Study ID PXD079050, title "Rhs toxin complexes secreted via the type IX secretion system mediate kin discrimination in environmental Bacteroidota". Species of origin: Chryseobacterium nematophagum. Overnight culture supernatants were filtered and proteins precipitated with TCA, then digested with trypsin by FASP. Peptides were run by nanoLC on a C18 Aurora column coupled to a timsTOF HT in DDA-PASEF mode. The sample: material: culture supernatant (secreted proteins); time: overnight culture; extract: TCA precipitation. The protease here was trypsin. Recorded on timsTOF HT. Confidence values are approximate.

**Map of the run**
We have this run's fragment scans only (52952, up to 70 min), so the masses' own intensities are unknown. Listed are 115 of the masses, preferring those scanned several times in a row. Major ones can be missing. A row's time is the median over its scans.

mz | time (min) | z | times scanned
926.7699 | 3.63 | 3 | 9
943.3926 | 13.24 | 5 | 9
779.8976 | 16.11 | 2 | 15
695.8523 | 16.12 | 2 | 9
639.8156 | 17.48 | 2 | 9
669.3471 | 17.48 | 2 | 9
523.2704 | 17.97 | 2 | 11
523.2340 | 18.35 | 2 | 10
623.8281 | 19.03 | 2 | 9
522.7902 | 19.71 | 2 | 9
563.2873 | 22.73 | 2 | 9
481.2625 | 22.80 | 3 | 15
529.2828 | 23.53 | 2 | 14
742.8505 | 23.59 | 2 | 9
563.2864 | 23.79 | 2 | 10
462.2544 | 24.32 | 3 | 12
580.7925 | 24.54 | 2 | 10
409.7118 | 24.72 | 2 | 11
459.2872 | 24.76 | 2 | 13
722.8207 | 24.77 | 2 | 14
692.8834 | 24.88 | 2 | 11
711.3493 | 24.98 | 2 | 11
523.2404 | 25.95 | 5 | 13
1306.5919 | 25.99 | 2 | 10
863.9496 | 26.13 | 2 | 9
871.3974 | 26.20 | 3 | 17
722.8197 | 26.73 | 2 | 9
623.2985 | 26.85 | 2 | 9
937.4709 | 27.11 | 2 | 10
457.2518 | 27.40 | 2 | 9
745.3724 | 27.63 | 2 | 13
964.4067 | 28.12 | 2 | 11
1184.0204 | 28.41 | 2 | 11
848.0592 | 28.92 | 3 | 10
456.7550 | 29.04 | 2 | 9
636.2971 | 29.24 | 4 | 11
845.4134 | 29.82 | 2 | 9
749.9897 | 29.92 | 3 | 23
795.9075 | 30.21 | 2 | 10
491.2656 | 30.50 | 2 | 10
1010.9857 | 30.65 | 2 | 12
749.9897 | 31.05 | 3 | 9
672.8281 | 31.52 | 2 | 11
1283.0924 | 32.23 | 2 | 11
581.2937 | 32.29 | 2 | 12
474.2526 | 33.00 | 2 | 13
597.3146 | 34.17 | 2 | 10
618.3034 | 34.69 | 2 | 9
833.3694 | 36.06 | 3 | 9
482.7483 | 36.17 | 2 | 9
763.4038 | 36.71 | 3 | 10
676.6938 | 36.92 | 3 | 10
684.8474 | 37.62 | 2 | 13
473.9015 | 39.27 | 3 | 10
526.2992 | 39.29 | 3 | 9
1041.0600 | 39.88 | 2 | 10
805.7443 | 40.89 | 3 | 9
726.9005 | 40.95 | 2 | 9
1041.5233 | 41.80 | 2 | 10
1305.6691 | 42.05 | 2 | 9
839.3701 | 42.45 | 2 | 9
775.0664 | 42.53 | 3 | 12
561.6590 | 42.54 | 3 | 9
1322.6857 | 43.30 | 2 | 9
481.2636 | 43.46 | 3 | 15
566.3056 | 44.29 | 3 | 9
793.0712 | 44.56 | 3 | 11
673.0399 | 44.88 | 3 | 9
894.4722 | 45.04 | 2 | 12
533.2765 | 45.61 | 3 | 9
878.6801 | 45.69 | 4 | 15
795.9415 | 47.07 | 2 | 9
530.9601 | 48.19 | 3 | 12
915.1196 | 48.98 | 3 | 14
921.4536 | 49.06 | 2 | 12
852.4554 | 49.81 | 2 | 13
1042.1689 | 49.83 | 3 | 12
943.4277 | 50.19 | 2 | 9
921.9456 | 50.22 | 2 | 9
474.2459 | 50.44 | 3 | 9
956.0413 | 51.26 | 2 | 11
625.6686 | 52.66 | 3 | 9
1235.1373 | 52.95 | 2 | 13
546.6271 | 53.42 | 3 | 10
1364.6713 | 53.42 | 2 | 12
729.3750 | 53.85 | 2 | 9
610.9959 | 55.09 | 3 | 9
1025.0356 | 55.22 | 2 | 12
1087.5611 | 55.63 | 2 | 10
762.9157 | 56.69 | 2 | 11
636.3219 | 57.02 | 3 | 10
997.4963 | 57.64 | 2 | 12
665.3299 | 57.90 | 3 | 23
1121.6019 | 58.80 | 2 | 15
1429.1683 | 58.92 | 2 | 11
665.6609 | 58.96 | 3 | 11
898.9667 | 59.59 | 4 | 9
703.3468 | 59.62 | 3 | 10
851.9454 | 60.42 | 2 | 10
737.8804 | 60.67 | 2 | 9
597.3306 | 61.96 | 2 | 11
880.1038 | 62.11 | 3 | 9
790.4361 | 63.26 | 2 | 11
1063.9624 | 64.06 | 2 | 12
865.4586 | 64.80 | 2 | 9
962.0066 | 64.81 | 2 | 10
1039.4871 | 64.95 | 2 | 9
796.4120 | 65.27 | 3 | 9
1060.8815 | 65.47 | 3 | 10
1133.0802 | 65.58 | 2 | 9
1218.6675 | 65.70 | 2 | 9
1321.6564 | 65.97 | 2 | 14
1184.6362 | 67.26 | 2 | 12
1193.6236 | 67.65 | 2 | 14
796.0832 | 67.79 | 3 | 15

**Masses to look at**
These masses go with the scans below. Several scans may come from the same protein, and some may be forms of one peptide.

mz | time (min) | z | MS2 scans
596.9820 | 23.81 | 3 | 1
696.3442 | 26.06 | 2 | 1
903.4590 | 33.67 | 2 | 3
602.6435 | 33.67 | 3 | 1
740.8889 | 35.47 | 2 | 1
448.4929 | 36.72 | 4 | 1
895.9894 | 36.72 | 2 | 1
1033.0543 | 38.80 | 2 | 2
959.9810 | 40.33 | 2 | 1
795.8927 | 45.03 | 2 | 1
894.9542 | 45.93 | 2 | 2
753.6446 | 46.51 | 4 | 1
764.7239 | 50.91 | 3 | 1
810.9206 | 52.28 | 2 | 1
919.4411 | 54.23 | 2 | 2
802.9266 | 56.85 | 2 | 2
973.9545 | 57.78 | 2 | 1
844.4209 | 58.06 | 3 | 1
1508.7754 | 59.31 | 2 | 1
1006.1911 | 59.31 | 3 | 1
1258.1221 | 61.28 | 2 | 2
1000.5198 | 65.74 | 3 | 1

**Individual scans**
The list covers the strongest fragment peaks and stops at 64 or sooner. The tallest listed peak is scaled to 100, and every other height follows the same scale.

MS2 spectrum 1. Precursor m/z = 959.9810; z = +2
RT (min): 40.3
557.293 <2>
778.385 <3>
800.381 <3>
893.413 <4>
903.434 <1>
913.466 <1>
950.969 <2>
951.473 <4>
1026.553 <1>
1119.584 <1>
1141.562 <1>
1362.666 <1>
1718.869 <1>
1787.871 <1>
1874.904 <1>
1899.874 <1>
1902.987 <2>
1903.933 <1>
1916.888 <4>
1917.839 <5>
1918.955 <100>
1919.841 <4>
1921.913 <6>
Best hit: EAKDIQDLIDQQNGGFK - fairly confident
Peaks accounted for:
1918.955: prec+
893.413: y8+
951.473: prec-NH3++
800.381: b7+
778.385: y7+
950.969: prec-H2O++
557.293: b5+
913.466: b8+
1718.869: y15+
1141.562: b10+
1362.666: y12+
1119.584: y10+
1026.553: b9+

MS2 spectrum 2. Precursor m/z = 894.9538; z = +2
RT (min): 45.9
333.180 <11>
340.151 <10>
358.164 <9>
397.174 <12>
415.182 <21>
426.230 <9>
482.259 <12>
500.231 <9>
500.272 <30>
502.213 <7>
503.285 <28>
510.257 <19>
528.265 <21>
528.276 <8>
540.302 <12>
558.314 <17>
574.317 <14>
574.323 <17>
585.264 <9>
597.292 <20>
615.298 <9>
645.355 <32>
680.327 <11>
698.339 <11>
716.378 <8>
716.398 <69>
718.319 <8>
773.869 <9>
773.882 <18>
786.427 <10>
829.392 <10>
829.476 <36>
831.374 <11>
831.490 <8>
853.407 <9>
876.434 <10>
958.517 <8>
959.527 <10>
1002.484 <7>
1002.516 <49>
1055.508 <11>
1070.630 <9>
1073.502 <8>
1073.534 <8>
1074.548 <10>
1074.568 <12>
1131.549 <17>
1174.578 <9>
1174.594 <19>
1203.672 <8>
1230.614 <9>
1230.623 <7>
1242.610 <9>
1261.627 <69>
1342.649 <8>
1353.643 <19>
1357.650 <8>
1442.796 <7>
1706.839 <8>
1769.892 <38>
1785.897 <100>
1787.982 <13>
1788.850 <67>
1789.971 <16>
Best hit: ELDGLSTDEIAAAAVDAK - confident
Peaks accounted for:
716.398: y8+
1261.627: y13+
829.476: y9+
645.355: y7+
500.272: a5+
503.285: y5+
528.265: b5+
415.182: b4+
597.292: b6-H2O+
510.257: b5-H2O+
1174.594: y12+
773.882: y16++
574.317: y6+
397.174: b4-H2O+
333.180: y3+
698.339: b7-H2O+
831.374: b8+
340.151: b3-H2O+
615.298: b6+
358.164: b3+
716.378: y15++
1073.534: y11+
958.517: y10+
1357.650: b14+
528.276: y11-H2O++
1073.502: b10+

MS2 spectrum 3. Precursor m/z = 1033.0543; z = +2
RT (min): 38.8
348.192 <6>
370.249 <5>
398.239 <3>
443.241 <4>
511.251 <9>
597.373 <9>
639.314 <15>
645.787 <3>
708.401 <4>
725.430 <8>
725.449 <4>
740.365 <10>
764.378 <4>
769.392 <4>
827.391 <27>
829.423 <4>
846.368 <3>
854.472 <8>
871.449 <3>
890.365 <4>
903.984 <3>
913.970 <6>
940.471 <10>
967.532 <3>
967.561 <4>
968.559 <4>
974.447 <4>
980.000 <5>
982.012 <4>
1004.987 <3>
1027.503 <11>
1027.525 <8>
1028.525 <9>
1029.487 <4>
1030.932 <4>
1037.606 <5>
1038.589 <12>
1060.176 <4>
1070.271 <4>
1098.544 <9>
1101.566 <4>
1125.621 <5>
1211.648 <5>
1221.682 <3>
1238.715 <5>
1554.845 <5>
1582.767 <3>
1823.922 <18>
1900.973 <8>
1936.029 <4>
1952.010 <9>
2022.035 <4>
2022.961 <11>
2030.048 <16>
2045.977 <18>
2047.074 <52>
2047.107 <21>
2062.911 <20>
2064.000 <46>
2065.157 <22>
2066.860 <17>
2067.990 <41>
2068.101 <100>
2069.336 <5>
Best hit: LKQINQELASLSTQYSNK - confident
Peaks accounted for:
827.391: y7+
1823.922: y16+
639.314: y5+
1038.589: b9+
1027.503: y9+
740.365: y6+
940.471: y8+
1952.010: y17+
597.373: b5+
1098.544: y10+
511.251: y4+
854.472: b7+
1900.973: b17-H2O+
725.430: b6+
348.192: y3+
1554.845: b14+
370.249: b3+
1125.621: b10+
1211.648: y11+
1238.715: b11+
708.401: b6-NH3+
968.559: b8+ isotope
967.561: b8+
1221.682: b11-NH3+
1582.767: y14+

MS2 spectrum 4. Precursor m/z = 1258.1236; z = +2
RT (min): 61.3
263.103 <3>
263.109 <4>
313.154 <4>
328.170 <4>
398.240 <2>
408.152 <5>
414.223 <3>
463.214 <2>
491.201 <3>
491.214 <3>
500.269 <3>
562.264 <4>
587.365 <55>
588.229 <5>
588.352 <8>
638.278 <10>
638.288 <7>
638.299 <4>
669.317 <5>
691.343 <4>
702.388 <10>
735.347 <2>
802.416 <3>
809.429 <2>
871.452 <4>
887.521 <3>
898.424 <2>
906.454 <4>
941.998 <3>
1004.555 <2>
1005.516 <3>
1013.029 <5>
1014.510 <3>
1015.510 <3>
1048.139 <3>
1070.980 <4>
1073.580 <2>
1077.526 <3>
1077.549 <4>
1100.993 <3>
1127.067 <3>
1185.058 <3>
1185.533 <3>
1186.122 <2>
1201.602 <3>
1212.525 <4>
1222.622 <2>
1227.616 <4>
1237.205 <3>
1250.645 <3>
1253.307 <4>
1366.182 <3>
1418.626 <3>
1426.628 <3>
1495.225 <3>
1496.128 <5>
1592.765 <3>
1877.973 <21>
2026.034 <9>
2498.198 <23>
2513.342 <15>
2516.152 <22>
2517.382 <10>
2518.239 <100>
Best hit: DFVEFPSQINEHWALDPMVLK - fairly confident
Peaks accounted for:
587.365: y5+
1877.973: y16+
638.278: b5+
702.388: y6+
1013.029: y17++
328.170: int(PMV)
313.154: int(PSQ)
1077.549: y18++
491.214: b4+
1127.067: y19++
263.103: b2+
1185.058: b20++
1426.628: b12-NH3+
735.347: b6+
898.424: b15-H2O++

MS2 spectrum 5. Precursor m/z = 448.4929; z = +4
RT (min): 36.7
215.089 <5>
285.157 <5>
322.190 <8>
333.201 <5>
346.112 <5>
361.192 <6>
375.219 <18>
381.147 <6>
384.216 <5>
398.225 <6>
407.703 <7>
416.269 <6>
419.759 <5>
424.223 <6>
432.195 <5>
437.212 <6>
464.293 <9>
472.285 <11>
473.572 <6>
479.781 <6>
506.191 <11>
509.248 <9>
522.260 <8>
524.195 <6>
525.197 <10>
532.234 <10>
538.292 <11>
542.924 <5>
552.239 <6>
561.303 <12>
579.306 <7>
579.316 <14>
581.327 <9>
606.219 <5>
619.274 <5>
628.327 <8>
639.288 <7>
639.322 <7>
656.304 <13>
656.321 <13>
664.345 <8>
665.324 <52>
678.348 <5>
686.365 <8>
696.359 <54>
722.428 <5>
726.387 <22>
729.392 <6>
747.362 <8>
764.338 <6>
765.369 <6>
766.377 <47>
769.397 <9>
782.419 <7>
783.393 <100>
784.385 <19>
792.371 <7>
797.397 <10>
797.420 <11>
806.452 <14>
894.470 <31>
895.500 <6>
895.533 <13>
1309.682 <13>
Best hit: IKNEHFKPAFDFGLK - fairly confident
Peaks accounted for:
766.377: b13++
894.470: y8+
726.387: y6+
579.316: y5+
1309.682: b11-H2O+
561.303: y5-H2O+
797.420: y7+
509.248: int(KNEH)
769.397: b6+
464.293: y4+
664.345: b11++

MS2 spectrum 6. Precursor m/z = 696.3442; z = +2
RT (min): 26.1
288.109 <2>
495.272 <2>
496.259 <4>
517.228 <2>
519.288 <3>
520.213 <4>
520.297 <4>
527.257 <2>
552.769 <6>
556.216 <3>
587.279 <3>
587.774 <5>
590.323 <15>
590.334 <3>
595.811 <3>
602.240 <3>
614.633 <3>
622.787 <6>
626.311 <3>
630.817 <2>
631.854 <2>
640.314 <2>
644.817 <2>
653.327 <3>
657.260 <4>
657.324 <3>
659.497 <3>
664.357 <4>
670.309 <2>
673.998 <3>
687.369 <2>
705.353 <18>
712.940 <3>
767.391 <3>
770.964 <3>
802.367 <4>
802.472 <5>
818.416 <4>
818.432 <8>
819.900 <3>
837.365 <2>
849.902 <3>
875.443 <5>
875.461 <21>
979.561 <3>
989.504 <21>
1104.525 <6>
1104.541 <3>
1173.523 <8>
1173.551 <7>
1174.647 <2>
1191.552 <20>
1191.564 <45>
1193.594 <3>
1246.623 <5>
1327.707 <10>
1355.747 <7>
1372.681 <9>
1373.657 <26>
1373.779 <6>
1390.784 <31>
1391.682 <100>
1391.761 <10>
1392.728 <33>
Best hit: SISDNGLDAESKR - confident
Peaks accounted for:
1391.682: prec+
1191.564: y11+
875.461: y8+
989.504: y9+
705.353: y6+
590.323: y5+
818.432: y7+
1173.551: y11-H2O+
1104.525: y10+
552.769: y10++
587.774: y11-NH3++
802.367: b8+
519.288: y4+
587.279: y11-H2O++
670.309: b7-NH3+
517.228: b5+

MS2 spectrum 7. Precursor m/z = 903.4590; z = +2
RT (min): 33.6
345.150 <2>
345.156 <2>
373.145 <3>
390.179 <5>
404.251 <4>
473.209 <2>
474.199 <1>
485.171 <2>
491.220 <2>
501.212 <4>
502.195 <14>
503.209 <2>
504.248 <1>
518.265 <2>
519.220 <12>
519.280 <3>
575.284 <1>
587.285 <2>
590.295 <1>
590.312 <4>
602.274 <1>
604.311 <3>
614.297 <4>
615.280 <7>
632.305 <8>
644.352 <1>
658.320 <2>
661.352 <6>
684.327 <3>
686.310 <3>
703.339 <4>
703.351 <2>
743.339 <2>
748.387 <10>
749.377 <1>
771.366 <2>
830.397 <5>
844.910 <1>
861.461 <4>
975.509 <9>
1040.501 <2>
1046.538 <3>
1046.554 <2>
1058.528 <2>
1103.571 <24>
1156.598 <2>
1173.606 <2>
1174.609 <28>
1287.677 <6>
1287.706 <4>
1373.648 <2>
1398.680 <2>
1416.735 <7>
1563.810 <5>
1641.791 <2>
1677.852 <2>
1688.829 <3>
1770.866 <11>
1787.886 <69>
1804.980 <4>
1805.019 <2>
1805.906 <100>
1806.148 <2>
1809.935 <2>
Best hit: QNFEIAGANLSAADKEK - confident
Peaks accounted for:
1805.906: prec+
1174.609: y12+
1103.571: y11+
502.195: b4-NH3+
519.220: b4+
748.387: y7+
975.509: y9+
632.305: b5+
1416.735: y14+
615.280: b5-NH3+
1287.677: y13+
661.352: y6+
390.179: b3+
830.397: b16++
1563.810: y15+
404.251: y3+
861.461: y8+
501.212: b4-H2O+
703.339: b6+
614.297: b5-H2O+
590.312: y5+
373.145: b3-NH3+
686.310: b6-NH3+
519.280: y4+
604.311: a5+
1677.852: y16+
1040.501: b10-H2O+
743.339: b7-NH3+
1046.554: y10+
1058.528: b10+
1641.791: b16-H2O+
1156.598: y12-H2O+
504.248: int(NFEI)
644.352: y13++

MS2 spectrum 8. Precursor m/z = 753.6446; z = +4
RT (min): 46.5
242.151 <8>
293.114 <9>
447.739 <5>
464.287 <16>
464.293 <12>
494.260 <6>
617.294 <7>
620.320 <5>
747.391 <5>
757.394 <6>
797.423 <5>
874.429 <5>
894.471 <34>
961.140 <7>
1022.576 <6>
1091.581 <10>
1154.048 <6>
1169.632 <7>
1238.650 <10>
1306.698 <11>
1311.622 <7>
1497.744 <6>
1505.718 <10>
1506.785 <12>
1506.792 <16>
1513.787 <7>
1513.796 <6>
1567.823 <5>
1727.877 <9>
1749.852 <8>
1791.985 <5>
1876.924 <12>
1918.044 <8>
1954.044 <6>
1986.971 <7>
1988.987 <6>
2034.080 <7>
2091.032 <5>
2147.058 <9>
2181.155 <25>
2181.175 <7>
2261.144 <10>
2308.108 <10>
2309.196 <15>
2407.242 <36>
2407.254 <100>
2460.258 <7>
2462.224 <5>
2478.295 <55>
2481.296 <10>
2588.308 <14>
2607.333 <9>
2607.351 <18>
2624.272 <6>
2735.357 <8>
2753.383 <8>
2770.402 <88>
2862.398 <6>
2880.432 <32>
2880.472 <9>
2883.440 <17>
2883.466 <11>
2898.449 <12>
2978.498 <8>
Relative to scan 5, this peptide measures about 1220.61 Da heavier. Recurring here: scan 5's y4+, y7+ and y8+.
Best hit: LQYEAPEFDKIKNEHFKPAFDFGLK - confident
Peaks accounted for:
2770.402: y23+
2478.295: y21+
2407.242: y20+
894.471: y8+
2880.432: y24-H2O+
2181.155: y18+
464.287: y4+
2898.449: y24+
1306.698: y11+
2607.333: y22+
293.114: int(YE)
2735.357: b23-NH3+
2753.383: y23-NH3+
242.151: b2+
2034.080: y17+
2460.258: y21-H2O+
1169.632: y10+
617.294: int(PEFDK)
1022.576: y9+
447.739: y8++
797.423: y7+

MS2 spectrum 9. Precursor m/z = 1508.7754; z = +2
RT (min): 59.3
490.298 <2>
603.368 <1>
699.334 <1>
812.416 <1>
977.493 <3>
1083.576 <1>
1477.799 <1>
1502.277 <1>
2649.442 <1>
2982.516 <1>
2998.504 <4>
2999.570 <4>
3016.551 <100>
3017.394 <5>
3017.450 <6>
Best hit: QQEAEIISIANNTQPATFENTIITLEK - tentative
Peaks accounted for:
3016.551: prec+
699.334: b6+
603.368: y5+
1083.576: b10+
812.416: b7+

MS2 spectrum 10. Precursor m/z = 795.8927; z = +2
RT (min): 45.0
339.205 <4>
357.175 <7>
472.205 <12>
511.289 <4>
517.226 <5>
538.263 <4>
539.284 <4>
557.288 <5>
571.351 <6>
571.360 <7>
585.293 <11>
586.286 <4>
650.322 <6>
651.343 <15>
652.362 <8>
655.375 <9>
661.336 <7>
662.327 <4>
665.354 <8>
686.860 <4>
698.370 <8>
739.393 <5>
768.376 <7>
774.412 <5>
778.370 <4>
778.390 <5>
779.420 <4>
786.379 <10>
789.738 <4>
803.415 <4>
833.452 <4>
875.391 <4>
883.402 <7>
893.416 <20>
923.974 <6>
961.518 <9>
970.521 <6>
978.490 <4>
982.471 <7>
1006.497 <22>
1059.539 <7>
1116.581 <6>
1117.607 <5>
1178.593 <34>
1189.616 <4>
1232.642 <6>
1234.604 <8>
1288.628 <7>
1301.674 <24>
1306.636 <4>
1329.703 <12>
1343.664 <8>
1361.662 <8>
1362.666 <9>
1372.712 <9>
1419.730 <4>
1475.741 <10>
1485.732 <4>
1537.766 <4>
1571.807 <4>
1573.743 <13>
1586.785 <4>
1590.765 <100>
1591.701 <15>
Compared with scan 1, this peptide measures about 328.18 Da lighter. Recurring here: scan 1's y7+, y8+ and y12+. Shifted by that mass: scan 1's b7+ to 472.205 (b4+ here), b8+ to 585.293 (b5+ here), b9+ to 698.370 (b6+ here).
Best hit: DIQDLIDQQNGGFK - confident
Peaks accounted for:
1006.497: y9+
893.416: y8+
472.205: b4+
585.293: b5+
1475.741: y13+
1362.666: y12+
1234.604: y11+
698.370: b6+
357.175: b3+
650.322: y6+
778.390: y7+
875.391: y8-H2O+

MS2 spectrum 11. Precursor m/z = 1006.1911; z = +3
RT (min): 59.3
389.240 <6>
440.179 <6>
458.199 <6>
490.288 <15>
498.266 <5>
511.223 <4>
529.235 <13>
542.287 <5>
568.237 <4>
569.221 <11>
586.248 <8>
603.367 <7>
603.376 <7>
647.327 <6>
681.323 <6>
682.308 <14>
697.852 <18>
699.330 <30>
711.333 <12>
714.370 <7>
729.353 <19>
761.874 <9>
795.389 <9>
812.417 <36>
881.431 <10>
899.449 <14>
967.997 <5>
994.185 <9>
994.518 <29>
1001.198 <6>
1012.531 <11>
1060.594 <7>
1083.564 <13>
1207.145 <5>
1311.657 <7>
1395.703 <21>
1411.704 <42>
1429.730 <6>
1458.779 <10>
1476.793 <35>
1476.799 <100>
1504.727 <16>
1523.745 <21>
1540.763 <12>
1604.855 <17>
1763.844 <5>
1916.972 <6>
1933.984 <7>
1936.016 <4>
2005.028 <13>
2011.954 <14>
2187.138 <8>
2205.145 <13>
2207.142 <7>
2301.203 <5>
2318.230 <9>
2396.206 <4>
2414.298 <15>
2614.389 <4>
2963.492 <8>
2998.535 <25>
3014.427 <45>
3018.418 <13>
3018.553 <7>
Best hit: QQEAEIISIANNTQPATFENTIITLEK - confident
Peaks accounted for:
812.417: b7+
1476.793: y13+
699.330: b6+
994.518: b9-H2O+
1523.745: b14-NH3+
1604.855: y14+
2414.298: y22-NH3+
490.288: y4+
899.449: b8+
682.308: b6-NH3+
2005.028: y18+
2205.145: y20+
1083.564: b10+
1540.763: b14+
1012.531: b9+
569.221: b5-NH3+
881.431: b8-H2O+
1458.779: y13-H2O+
2318.230: y21+
795.389: b7-NH3+
586.248: b5+
2187.138: y20-H2O+
603.376: y5+
1933.984: y17+
1060.594: y9+
1311.657: b12+
440.179: b4-NH3+
1916.972: y17-NH3+
681.323: b6-H2O+
458.199: int(NNTQ)
389.240: y3+
2301.203: y21-NH3+
1207.145: y22-H2O++
568.237: b5-H2O+

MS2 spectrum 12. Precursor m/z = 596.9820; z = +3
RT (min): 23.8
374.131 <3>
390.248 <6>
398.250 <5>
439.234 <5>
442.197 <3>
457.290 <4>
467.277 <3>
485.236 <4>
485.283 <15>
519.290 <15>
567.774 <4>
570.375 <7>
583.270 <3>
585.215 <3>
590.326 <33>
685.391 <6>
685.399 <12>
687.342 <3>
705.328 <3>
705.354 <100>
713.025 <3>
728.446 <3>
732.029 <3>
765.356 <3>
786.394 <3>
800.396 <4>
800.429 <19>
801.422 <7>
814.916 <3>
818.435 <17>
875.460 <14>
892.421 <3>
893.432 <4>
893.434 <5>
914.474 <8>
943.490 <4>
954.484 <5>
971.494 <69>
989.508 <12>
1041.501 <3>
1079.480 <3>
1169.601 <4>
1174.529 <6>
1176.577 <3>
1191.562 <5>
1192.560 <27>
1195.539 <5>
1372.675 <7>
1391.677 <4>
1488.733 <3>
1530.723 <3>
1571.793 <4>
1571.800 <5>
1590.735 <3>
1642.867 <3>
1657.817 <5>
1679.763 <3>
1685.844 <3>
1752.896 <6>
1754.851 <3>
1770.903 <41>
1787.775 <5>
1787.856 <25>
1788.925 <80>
Against scan 6, the neutral mass is about 397.25 Da heavier. The peaks in common include scan 6's y4+, y5+, y6+, y7+, y8+, y9+ and y11+. Moved by the same mass: scan 6's b5+ to 914.474 (b8+ here).
Best hit: RIQSISDNGLDAESKR - confident
Peaks accounted for:
705.354: y6+
1788.925: prec+
971.494: b9+
590.326: y5+
800.429: b7+
818.435: y7+
519.290: y4+
485.283: b4+
875.460: y8+
685.399: b6+
989.508: y9+
914.474: b8+
801.422: y7-NH3+
1174.529: y11-NH3+
390.248: y3+
1191.562: y11+
398.250: b3+
457.290: a4+
1391.677: y13+
687.342: y6-H2O+
467.277: b4-H2O+
374.131: int(SDNG)

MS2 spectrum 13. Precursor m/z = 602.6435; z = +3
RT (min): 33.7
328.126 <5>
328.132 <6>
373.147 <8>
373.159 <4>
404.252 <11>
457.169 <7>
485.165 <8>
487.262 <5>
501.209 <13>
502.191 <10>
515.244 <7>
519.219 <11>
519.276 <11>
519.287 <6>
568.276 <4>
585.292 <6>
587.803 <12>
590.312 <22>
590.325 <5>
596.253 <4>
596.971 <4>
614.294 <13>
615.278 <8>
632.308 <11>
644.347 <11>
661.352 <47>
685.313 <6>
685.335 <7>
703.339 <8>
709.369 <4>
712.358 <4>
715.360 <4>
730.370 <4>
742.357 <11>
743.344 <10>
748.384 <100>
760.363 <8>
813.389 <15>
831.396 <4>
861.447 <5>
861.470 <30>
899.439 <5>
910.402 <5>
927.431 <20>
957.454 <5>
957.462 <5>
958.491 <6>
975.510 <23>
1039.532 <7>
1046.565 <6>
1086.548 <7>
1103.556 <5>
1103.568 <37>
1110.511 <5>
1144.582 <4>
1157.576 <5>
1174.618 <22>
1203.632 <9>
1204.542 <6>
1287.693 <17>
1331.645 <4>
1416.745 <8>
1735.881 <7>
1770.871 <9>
Same neutral mass as scan 7, at another charge and at about the same time. Recurring here: scan 7's y7+, y8+, y9+, y11+, y12+, y13+, y13++ and y14+.
Best hit: QNFEIAGANLSAADKEK - confident
Peaks accounted for:
748.384: y7+
661.352: y6+
1103.568: y11+
861.470: y8+
975.510: y9+
1174.618: y12+
590.312: y5+
927.431: b9-H2O+
1287.693: y13+
813.389: b8-H2O+
501.209: b4-H2O+
614.294: b5-H2O+
587.803: y12++
519.219: b4+
742.357: b7-H2O+
519.276: y4+
632.308: b5+
404.252: y3+
644.347: y13++
743.344: b7-NH3+
502.191: b4-NH3+
1416.745: y14+
615.278: b5-NH3+
760.363: b7+
703.339: b6+
373.147: b3-NH3+
1086.548: y11-NH3+
685.335: b6-H2O+
958.491: y9-NH3+
1157.576: y12-NH3+
730.370: y7-H2O+
596.971: prec-NH3+++
831.396: b8+

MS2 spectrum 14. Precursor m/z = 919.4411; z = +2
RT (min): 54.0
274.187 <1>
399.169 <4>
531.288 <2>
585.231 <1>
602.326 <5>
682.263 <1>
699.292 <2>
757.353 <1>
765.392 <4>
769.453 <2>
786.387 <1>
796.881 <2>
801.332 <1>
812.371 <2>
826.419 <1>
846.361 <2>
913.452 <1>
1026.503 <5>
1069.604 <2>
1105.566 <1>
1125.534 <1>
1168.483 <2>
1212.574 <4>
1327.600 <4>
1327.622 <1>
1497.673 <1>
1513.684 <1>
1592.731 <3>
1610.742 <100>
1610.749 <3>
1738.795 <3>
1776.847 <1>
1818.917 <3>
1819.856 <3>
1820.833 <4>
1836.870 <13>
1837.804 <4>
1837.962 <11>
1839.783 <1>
Best hit: VQPWDWNFYAEQVR - confident
Peaks accounted for:
1610.742: y12+
1026.503: y8+
602.326: y5+
399.169: int(PWD)
1212.574: y9+
765.392: y6+
1327.600: y10+
1592.731: y12-H2O+
1738.795: y13+
846.361: int(PWDWNF)
531.288: y4+
699.292: int(PWDWN)
812.371: b6+
757.353: y11++
1513.684: y11+
274.187: y2+

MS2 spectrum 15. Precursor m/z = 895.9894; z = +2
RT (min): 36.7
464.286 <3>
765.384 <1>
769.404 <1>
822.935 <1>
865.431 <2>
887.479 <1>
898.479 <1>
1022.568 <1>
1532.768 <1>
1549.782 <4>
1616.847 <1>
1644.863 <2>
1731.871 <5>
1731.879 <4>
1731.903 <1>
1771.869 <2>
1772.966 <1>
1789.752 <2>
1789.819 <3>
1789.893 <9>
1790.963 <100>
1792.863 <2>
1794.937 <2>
Best hit: IKNEHFKPAFDFGLK - fairly confident
Peaks accounted for:
1790.963: prec+
1549.782: y13+
464.286: y4+
1644.863: b14+
769.404: b6+
1532.768: y13-NH3+
887.479: prec-NH3++
1022.568: y9+
822.935: b14++

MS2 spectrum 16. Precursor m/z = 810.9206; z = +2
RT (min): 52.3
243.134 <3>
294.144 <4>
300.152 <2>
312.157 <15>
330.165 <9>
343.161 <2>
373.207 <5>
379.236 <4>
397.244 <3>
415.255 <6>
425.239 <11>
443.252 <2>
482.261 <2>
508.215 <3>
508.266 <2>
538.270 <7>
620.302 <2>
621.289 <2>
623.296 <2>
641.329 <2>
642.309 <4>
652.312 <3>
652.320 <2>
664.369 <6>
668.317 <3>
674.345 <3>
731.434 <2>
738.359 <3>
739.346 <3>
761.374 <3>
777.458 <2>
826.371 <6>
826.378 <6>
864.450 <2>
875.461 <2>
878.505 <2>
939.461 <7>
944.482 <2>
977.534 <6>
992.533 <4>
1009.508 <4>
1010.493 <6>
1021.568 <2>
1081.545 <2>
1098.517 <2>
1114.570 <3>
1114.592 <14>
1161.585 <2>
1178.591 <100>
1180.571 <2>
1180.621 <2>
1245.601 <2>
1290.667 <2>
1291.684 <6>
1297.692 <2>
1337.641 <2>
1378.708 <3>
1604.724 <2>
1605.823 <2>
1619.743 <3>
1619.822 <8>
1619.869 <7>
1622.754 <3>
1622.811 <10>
Best hit: ELSIPAALSSNPFM(ox)K - confident
Peaks accounted for:
1178.591: y11+
312.157: b3-H2O+
1114.592: y11-CH4SO+
425.239: b4-H2O+
330.165: b3+
538.270: y4+
939.461: y8+
664.369: b7-H2O+
1010.493: y9+
415.255: a4+
1291.684: y12+
826.378: y7+
294.144: y2+
739.346: y6+
243.134: b2+
652.312: y5+
1378.708: y13+
777.458: b8-H2O+
443.252: b4+
875.461: y8-CH4SO+
1180.621: b12+
1081.545: y10+
Probably mixed in: NEVEAVLSQYIPEK (2+), giving b3+ 343.161, y3+ 373.207, b6+ 642.309, y7+ 864.450, y8+ 977.534

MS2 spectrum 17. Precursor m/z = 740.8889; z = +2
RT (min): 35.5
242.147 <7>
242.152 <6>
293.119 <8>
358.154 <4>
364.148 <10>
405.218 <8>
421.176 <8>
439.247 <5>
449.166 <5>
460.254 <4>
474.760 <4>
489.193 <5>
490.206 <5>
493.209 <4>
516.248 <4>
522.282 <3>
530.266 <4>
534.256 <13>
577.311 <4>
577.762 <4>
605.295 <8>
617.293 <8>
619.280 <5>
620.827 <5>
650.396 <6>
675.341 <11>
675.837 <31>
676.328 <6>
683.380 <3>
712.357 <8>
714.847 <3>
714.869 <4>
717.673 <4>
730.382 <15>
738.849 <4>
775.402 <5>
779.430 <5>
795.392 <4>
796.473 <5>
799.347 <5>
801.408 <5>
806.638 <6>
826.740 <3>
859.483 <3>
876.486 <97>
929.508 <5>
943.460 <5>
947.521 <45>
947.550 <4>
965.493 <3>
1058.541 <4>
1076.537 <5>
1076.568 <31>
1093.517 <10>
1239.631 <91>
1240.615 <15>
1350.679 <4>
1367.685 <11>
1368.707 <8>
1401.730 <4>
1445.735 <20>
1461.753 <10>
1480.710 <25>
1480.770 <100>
Against scan 8, the neutral mass is about 1530.79 Da lighter. Shared peaks include scan 8's b2+. Moved by the same mass: scan 8's y21+ to 947.521 (y8+ here), y22+ to 1076.568 (y9+ here), y23+ to 1239.631 (y10+ here), y24+ to 1367.685 (y11+ here).
Best hit: LQYEAPEFDKIK - confident
Peaks accounted for:
1480.770: prec+
876.486: y7+
1239.631: y10+
947.521: y8+
675.837: y11-NH3++
1076.568: y9+
730.382: int(PEFDKI)
534.256: b4+
675.341: y11-H2O++
1367.685: y11+
617.293: int(PEFDK)
405.218: b3+
421.176: int(QYE)
605.295: b5+
650.396: y5+
242.152: b2+
929.508: y8-H2O+
779.430: y6+
1058.541: y9-H2O+
530.266: y9-NH3++
516.248: b4-H2O+
1350.679: y11-NH3+

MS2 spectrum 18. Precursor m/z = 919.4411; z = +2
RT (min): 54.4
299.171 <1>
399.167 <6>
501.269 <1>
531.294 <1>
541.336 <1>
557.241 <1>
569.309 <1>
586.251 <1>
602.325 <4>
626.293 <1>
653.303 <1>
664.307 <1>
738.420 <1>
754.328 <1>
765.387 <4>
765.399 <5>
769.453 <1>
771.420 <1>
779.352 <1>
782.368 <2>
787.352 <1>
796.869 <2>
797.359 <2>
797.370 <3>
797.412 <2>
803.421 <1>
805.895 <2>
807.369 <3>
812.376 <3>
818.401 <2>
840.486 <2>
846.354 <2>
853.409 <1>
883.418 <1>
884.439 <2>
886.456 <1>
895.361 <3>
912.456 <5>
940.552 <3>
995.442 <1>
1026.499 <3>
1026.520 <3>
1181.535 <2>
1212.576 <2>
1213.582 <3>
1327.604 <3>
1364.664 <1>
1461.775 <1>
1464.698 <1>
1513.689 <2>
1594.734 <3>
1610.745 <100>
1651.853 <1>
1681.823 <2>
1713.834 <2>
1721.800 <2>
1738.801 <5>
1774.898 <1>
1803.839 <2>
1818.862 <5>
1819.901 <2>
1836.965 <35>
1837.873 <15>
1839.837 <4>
The same precursor as scan 14 and at about the same time. Recurring here: that scan's y5+, y6+, y8+, y9+, y10+, y11+, y12+ and y13+.
Best hit: VQPWDWNFYAEQVR - confident
Peaks accounted for:
1610.745: y12+
1837.873: prec+
399.167: int(PWD)
912.456: y7+
1738.801: y13+
765.387: y6+
602.325: y5+
1026.499: y8+
1327.604: y10+
812.376: b6+
797.370: y12-H2O++ isotope
1213.582: y9+ isotope
1212.576: y9+
846.354: int(PWDWNF)
796.869: y12-H2O++
1513.689: y11+
797.359: y12-NH3++
531.294: y4+
664.307: y10++
626.293: b5+

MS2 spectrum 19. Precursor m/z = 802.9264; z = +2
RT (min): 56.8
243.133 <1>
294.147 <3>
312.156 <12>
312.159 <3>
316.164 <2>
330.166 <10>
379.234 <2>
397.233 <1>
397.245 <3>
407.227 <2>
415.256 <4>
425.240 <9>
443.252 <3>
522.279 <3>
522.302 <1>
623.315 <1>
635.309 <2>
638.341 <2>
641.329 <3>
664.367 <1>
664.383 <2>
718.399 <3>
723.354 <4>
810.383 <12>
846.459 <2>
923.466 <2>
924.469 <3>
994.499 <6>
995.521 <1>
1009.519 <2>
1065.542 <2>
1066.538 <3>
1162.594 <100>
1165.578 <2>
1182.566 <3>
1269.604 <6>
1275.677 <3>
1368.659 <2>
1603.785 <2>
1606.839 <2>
Relative to scan 16, the neutral mass is about 15.99 Da lighter. The peaks in common include scan 16's b2+, b3+ and b4+. Moved by the same mass: scan 16's y4+ to 522.279, y6+ to 723.354, y7+ to 810.383, y8+ to 923.466, y9+ to 994.499.
Best hit: ELSIPAALSSNPFMK - confident
Peaks accounted for:
1162.594: y11+
312.156: b3-H2O+
810.383: y7+
330.166: b3+
425.240: b4-H2O+
994.499: y9+
723.354: y6+
415.256: a4+
1066.538: b11-NH3+
1275.677: y12+
522.279: y4+
924.469: y8+ isotope
443.252: b4+
923.466: y8+
638.341: y12++
1065.542: y10+
243.133: b2+
664.367: b7-H2O+

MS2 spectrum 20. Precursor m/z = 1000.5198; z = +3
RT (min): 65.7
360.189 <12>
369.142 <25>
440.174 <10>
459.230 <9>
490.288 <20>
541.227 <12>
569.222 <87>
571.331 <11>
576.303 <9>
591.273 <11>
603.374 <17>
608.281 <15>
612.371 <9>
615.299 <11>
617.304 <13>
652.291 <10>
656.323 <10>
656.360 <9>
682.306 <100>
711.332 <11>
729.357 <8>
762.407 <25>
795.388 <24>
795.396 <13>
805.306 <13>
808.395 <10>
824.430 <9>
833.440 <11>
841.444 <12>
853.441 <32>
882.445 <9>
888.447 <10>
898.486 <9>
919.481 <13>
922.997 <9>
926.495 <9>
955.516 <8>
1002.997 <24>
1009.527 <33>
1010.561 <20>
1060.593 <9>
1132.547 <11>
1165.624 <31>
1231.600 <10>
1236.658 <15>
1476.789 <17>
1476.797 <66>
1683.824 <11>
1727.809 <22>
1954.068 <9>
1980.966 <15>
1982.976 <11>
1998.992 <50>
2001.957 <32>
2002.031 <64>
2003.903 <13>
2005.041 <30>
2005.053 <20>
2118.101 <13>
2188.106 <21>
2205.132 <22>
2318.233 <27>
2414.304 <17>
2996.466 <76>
Against scan 11, the neutral mass is about 17.01 Da lighter. The peaks in common include scan 11's y4+, y5+, y9+, y13+, y18+, y20+ and y21+. Moved by the same mass: that scan's b5+ to 569.222, b6+ to 682.306, b7+ to 795.388.
Best hit: (pyro)-QQEAEIISIANNTQPATFENTIITLEK - fairly confident
Peaks accounted for:
682.306: b6+
569.222: b5+
1476.797: y13+
2005.041: y18+
2318.233: y21+
369.142: b3+
795.388: b7+
2205.132: y20+
2188.106: y20-NH3+
490.288: y4+
603.374: y5+
2414.304: y22-NH3+
2118.101: y19+
541.227: a5+
440.174: b4+
1060.593: y9+
Probably mixed in: LLVSEGYAGVGVYNLSTGAK (2+), giving b7+ 762.407, b8+ 833.440, y8+ 853.441, y10+ 1009.527, y12+ 1165.624, y13+ 1236.658

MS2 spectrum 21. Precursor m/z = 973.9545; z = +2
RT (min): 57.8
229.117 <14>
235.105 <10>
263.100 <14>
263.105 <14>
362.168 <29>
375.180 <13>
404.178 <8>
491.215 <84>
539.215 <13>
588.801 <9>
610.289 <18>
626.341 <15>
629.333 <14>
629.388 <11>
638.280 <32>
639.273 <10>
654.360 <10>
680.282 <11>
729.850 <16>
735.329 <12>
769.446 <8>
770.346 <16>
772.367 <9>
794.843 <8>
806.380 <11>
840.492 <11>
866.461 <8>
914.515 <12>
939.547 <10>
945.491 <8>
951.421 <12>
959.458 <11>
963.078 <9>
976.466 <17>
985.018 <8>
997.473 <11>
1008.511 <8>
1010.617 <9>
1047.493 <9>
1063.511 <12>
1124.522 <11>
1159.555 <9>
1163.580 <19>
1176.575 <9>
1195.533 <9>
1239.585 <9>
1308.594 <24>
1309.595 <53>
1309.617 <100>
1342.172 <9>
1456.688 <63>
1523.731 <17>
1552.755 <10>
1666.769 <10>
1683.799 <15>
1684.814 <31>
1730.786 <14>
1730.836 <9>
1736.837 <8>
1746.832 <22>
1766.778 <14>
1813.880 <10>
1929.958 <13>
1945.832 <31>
Against scan 4, this peptide measures about 568.34 Da lighter. The peaks in common include scan 4's b2+, b4+ and b5+. Shifted by that mass: that scan's y16+ to 1309.617 (y11+ here).
Best hit: DFVEFPSQINEHWALD - confident
Peaks accounted for:
1309.617: y11+
491.215: b4+
1456.688: y12+
638.280: b5+
1684.814: y14+
362.168: b3+
610.289: a5+
770.346: y6+
229.117: y2-H2O+
263.105: b2+
1063.511: b9+
735.329: b6+
997.473: y8+
806.380: b13-H2O++
235.105: a2+
1813.880: b15+
1666.769: y14-H2O+
1159.555: b10-H2O+
1195.533: y10-NH3+

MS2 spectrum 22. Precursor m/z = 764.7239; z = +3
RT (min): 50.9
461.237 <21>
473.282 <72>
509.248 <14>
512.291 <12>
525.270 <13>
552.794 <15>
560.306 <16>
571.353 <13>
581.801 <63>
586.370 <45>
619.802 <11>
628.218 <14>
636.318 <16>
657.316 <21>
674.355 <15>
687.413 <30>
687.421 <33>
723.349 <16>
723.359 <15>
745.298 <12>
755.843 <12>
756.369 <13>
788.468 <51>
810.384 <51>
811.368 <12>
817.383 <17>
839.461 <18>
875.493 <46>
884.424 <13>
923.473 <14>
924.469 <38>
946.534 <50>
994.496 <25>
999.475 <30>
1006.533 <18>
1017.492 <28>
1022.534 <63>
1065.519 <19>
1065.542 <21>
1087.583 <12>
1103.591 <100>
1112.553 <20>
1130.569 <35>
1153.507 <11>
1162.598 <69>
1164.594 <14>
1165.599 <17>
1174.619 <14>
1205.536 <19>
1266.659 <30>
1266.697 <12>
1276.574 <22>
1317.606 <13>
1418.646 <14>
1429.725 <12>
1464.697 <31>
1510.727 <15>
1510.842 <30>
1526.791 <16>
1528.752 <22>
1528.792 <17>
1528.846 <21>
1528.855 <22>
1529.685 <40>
Compared with scan 19, the neutral mass is about 687.31 Da heavier. Shared peaks include that scan's y6+, y7+, y8+, y9+, y10+ and y11+. Shifted by that mass: scan 19's b3+ to 1017.492 (b9+ here), b4+ to 1130.569 (b10+ here).
Best hit: NTDTQKELSIPAALSSNPFMK - fairly confident
Peaks accounted for:
1162.598: y11+
581.801: y11++
810.384: y7+
1130.569: b10+
999.475: b9-H2O+
1017.492: b9+
994.496: y9+
1065.542: y10+
1112.553: b10-H2O+
817.383: b7+
723.349: y6+
636.318: y5+
923.473: y8+
509.248: b9++

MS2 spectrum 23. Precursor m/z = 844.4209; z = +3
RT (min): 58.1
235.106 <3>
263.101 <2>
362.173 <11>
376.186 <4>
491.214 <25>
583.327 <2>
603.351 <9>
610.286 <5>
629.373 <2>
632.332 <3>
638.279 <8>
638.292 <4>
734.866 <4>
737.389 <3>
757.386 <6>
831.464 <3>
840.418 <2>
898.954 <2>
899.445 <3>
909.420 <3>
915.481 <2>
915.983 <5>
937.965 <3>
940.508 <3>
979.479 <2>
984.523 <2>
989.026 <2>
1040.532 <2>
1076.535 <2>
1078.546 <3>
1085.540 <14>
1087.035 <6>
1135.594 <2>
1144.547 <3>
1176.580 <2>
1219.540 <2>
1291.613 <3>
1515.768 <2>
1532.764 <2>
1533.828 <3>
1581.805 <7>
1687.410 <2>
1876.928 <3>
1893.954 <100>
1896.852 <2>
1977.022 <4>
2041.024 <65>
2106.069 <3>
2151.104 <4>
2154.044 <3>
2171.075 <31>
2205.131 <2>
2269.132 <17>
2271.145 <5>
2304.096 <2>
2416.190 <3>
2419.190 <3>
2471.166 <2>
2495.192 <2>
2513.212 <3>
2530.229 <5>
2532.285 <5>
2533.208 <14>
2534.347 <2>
Relative to scan 4, the neutral mass is about 16.01 Da heavier. Recurring here: that scan's b2+, b4+ and b5+. Moved by the same mass, divided by the ion's charge: scan 4's y16+ to 1893.954, y18++ to 1085.540.
Best hit: DFVEFPSQINEHWALDPM(ox)VLK - confident
Peaks accounted for:
1893.954: y16+
2041.024: y17+
491.214: b4+
2269.132: y19+
1085.540: y18++
362.173: b3+
603.351: y5+
638.279: b5+
1581.805: y13+
610.286: a5+
1977.022: y17-CH4SO+
376.186: int(FVE)
734.866: y12++
2106.069: y18-CH4SO+
1876.928: y16-NH3+
2416.190: y20+
235.106: a2+
831.464: y7+
1076.535: y18-H2O++
263.101: b2+
898.954: y15++
2205.131: y19-CH4SO+

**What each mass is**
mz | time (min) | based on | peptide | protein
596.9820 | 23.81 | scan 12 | RIQSISDNGLDAESKR | Dipeptidyl carboxypeptidase (A0A3M7LCQ5)
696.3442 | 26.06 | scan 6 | SISDNGLDAESKR | Dipeptidyl carboxypeptidase (A0A3M7LCQ5)
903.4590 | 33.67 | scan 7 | QNFEIAGANLSAADKEK | Dipeptidyl carboxypeptidase (A0A3M7LCQ5)
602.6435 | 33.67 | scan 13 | QNFEIAGANLSAADKEK | Dipeptidyl carboxypeptidase (A0A3M7LCQ5)
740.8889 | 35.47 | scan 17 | LQYEAPEFDKIK | Dipeptidyl carboxypeptidase (A0A3M7LCQ5)
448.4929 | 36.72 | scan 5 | IKNEHFKPAFDFGLK | Dipeptidyl carboxypeptidase (A0A3M7LCQ5)
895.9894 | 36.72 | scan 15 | IKNEHFKPAFDFGLK | Dipeptidyl carboxypeptidase (A0A3M7LCQ5)
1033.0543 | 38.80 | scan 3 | LKQINQELASLSTQYSNK | Dipeptidyl carboxypeptidase (A0A3M7LCQ5)
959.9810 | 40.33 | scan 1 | EAKDIQDLIDQQNGGFK | Dipeptidyl carboxypeptidase (A0A3M7LCQ5)
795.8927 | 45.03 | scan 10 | DIQDLIDQQNGGFK | Dipeptidyl carboxypeptidase (A0A3M7LCQ5)
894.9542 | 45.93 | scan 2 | ELDGLSTDEIAAAAVDAK | Dipeptidyl carboxypeptidase (A0A3M7LCQ5)
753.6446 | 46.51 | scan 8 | LQYEAPEFDKIKNEHFKPAFDFGLK | Dipeptidyl carboxypeptidase (A0A3M7LCQ5)
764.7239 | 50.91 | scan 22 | NTDTQKELSIPAALSSNPFMK | Dipeptidyl carboxypeptidase (A0A3M7LCQ5)
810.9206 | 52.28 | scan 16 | ELSIPAALSSNPFM(ox)K | Dipeptidyl carboxypeptidase (A0A3M7LCQ5)
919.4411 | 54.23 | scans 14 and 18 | VQPWDWNFYAEQVR | Dipeptidyl carboxypeptidase (A0A3M7LCQ5)
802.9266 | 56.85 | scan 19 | ELSIPAALSSNPFMK | Dipeptidyl carboxypeptidase (A0A3M7LCQ5)
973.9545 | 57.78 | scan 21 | DFVEFPSQINEHWALD | Dipeptidyl carboxypeptidase (A0A3M7LCQ5)
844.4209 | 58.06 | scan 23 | DFVEFPSQINEHWALDPM(ox)VLK | Dipeptidyl carboxypeptidase (A0A3M7LCQ5)
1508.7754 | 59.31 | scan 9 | QQEAEIISIANNTQPATFENTIITLEK (uncertain) | Dipeptidyl carboxypeptidase (A0A3M7LCQ5), if the peptide is right
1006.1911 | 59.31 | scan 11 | QQEAEIISIANNTQPATFENTIITLEK | Dipeptidyl carboxypeptidase (A0A3M7LCQ5)
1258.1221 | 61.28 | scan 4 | DFVEFPSQINEHWALDPMVLK | Dipeptidyl carboxypeptidase (A0A3M7LCQ5)
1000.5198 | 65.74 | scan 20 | (pyro)-QQEAEIISIANNTQPATFENTIITLEK | Dipeptidyl carboxypeptidase (A0A3M7LCQ5)

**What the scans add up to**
- Scans 1, 2, 3, 4, 5, 6, 7, 8, 10, 11, 12, 13, 14, 15, 16, 17, 18, 19, 20, 21, 22 and 23: 16 peptides of Dipeptidyl carboxypeptidase (D1632_05040, A0A3M7LCQ5). These scans cover residues 24-44, 48-99, 150-165, 172-206, 223-240, 346-376 and 527-547 of its 712 residues. Scan 9 may belong here too.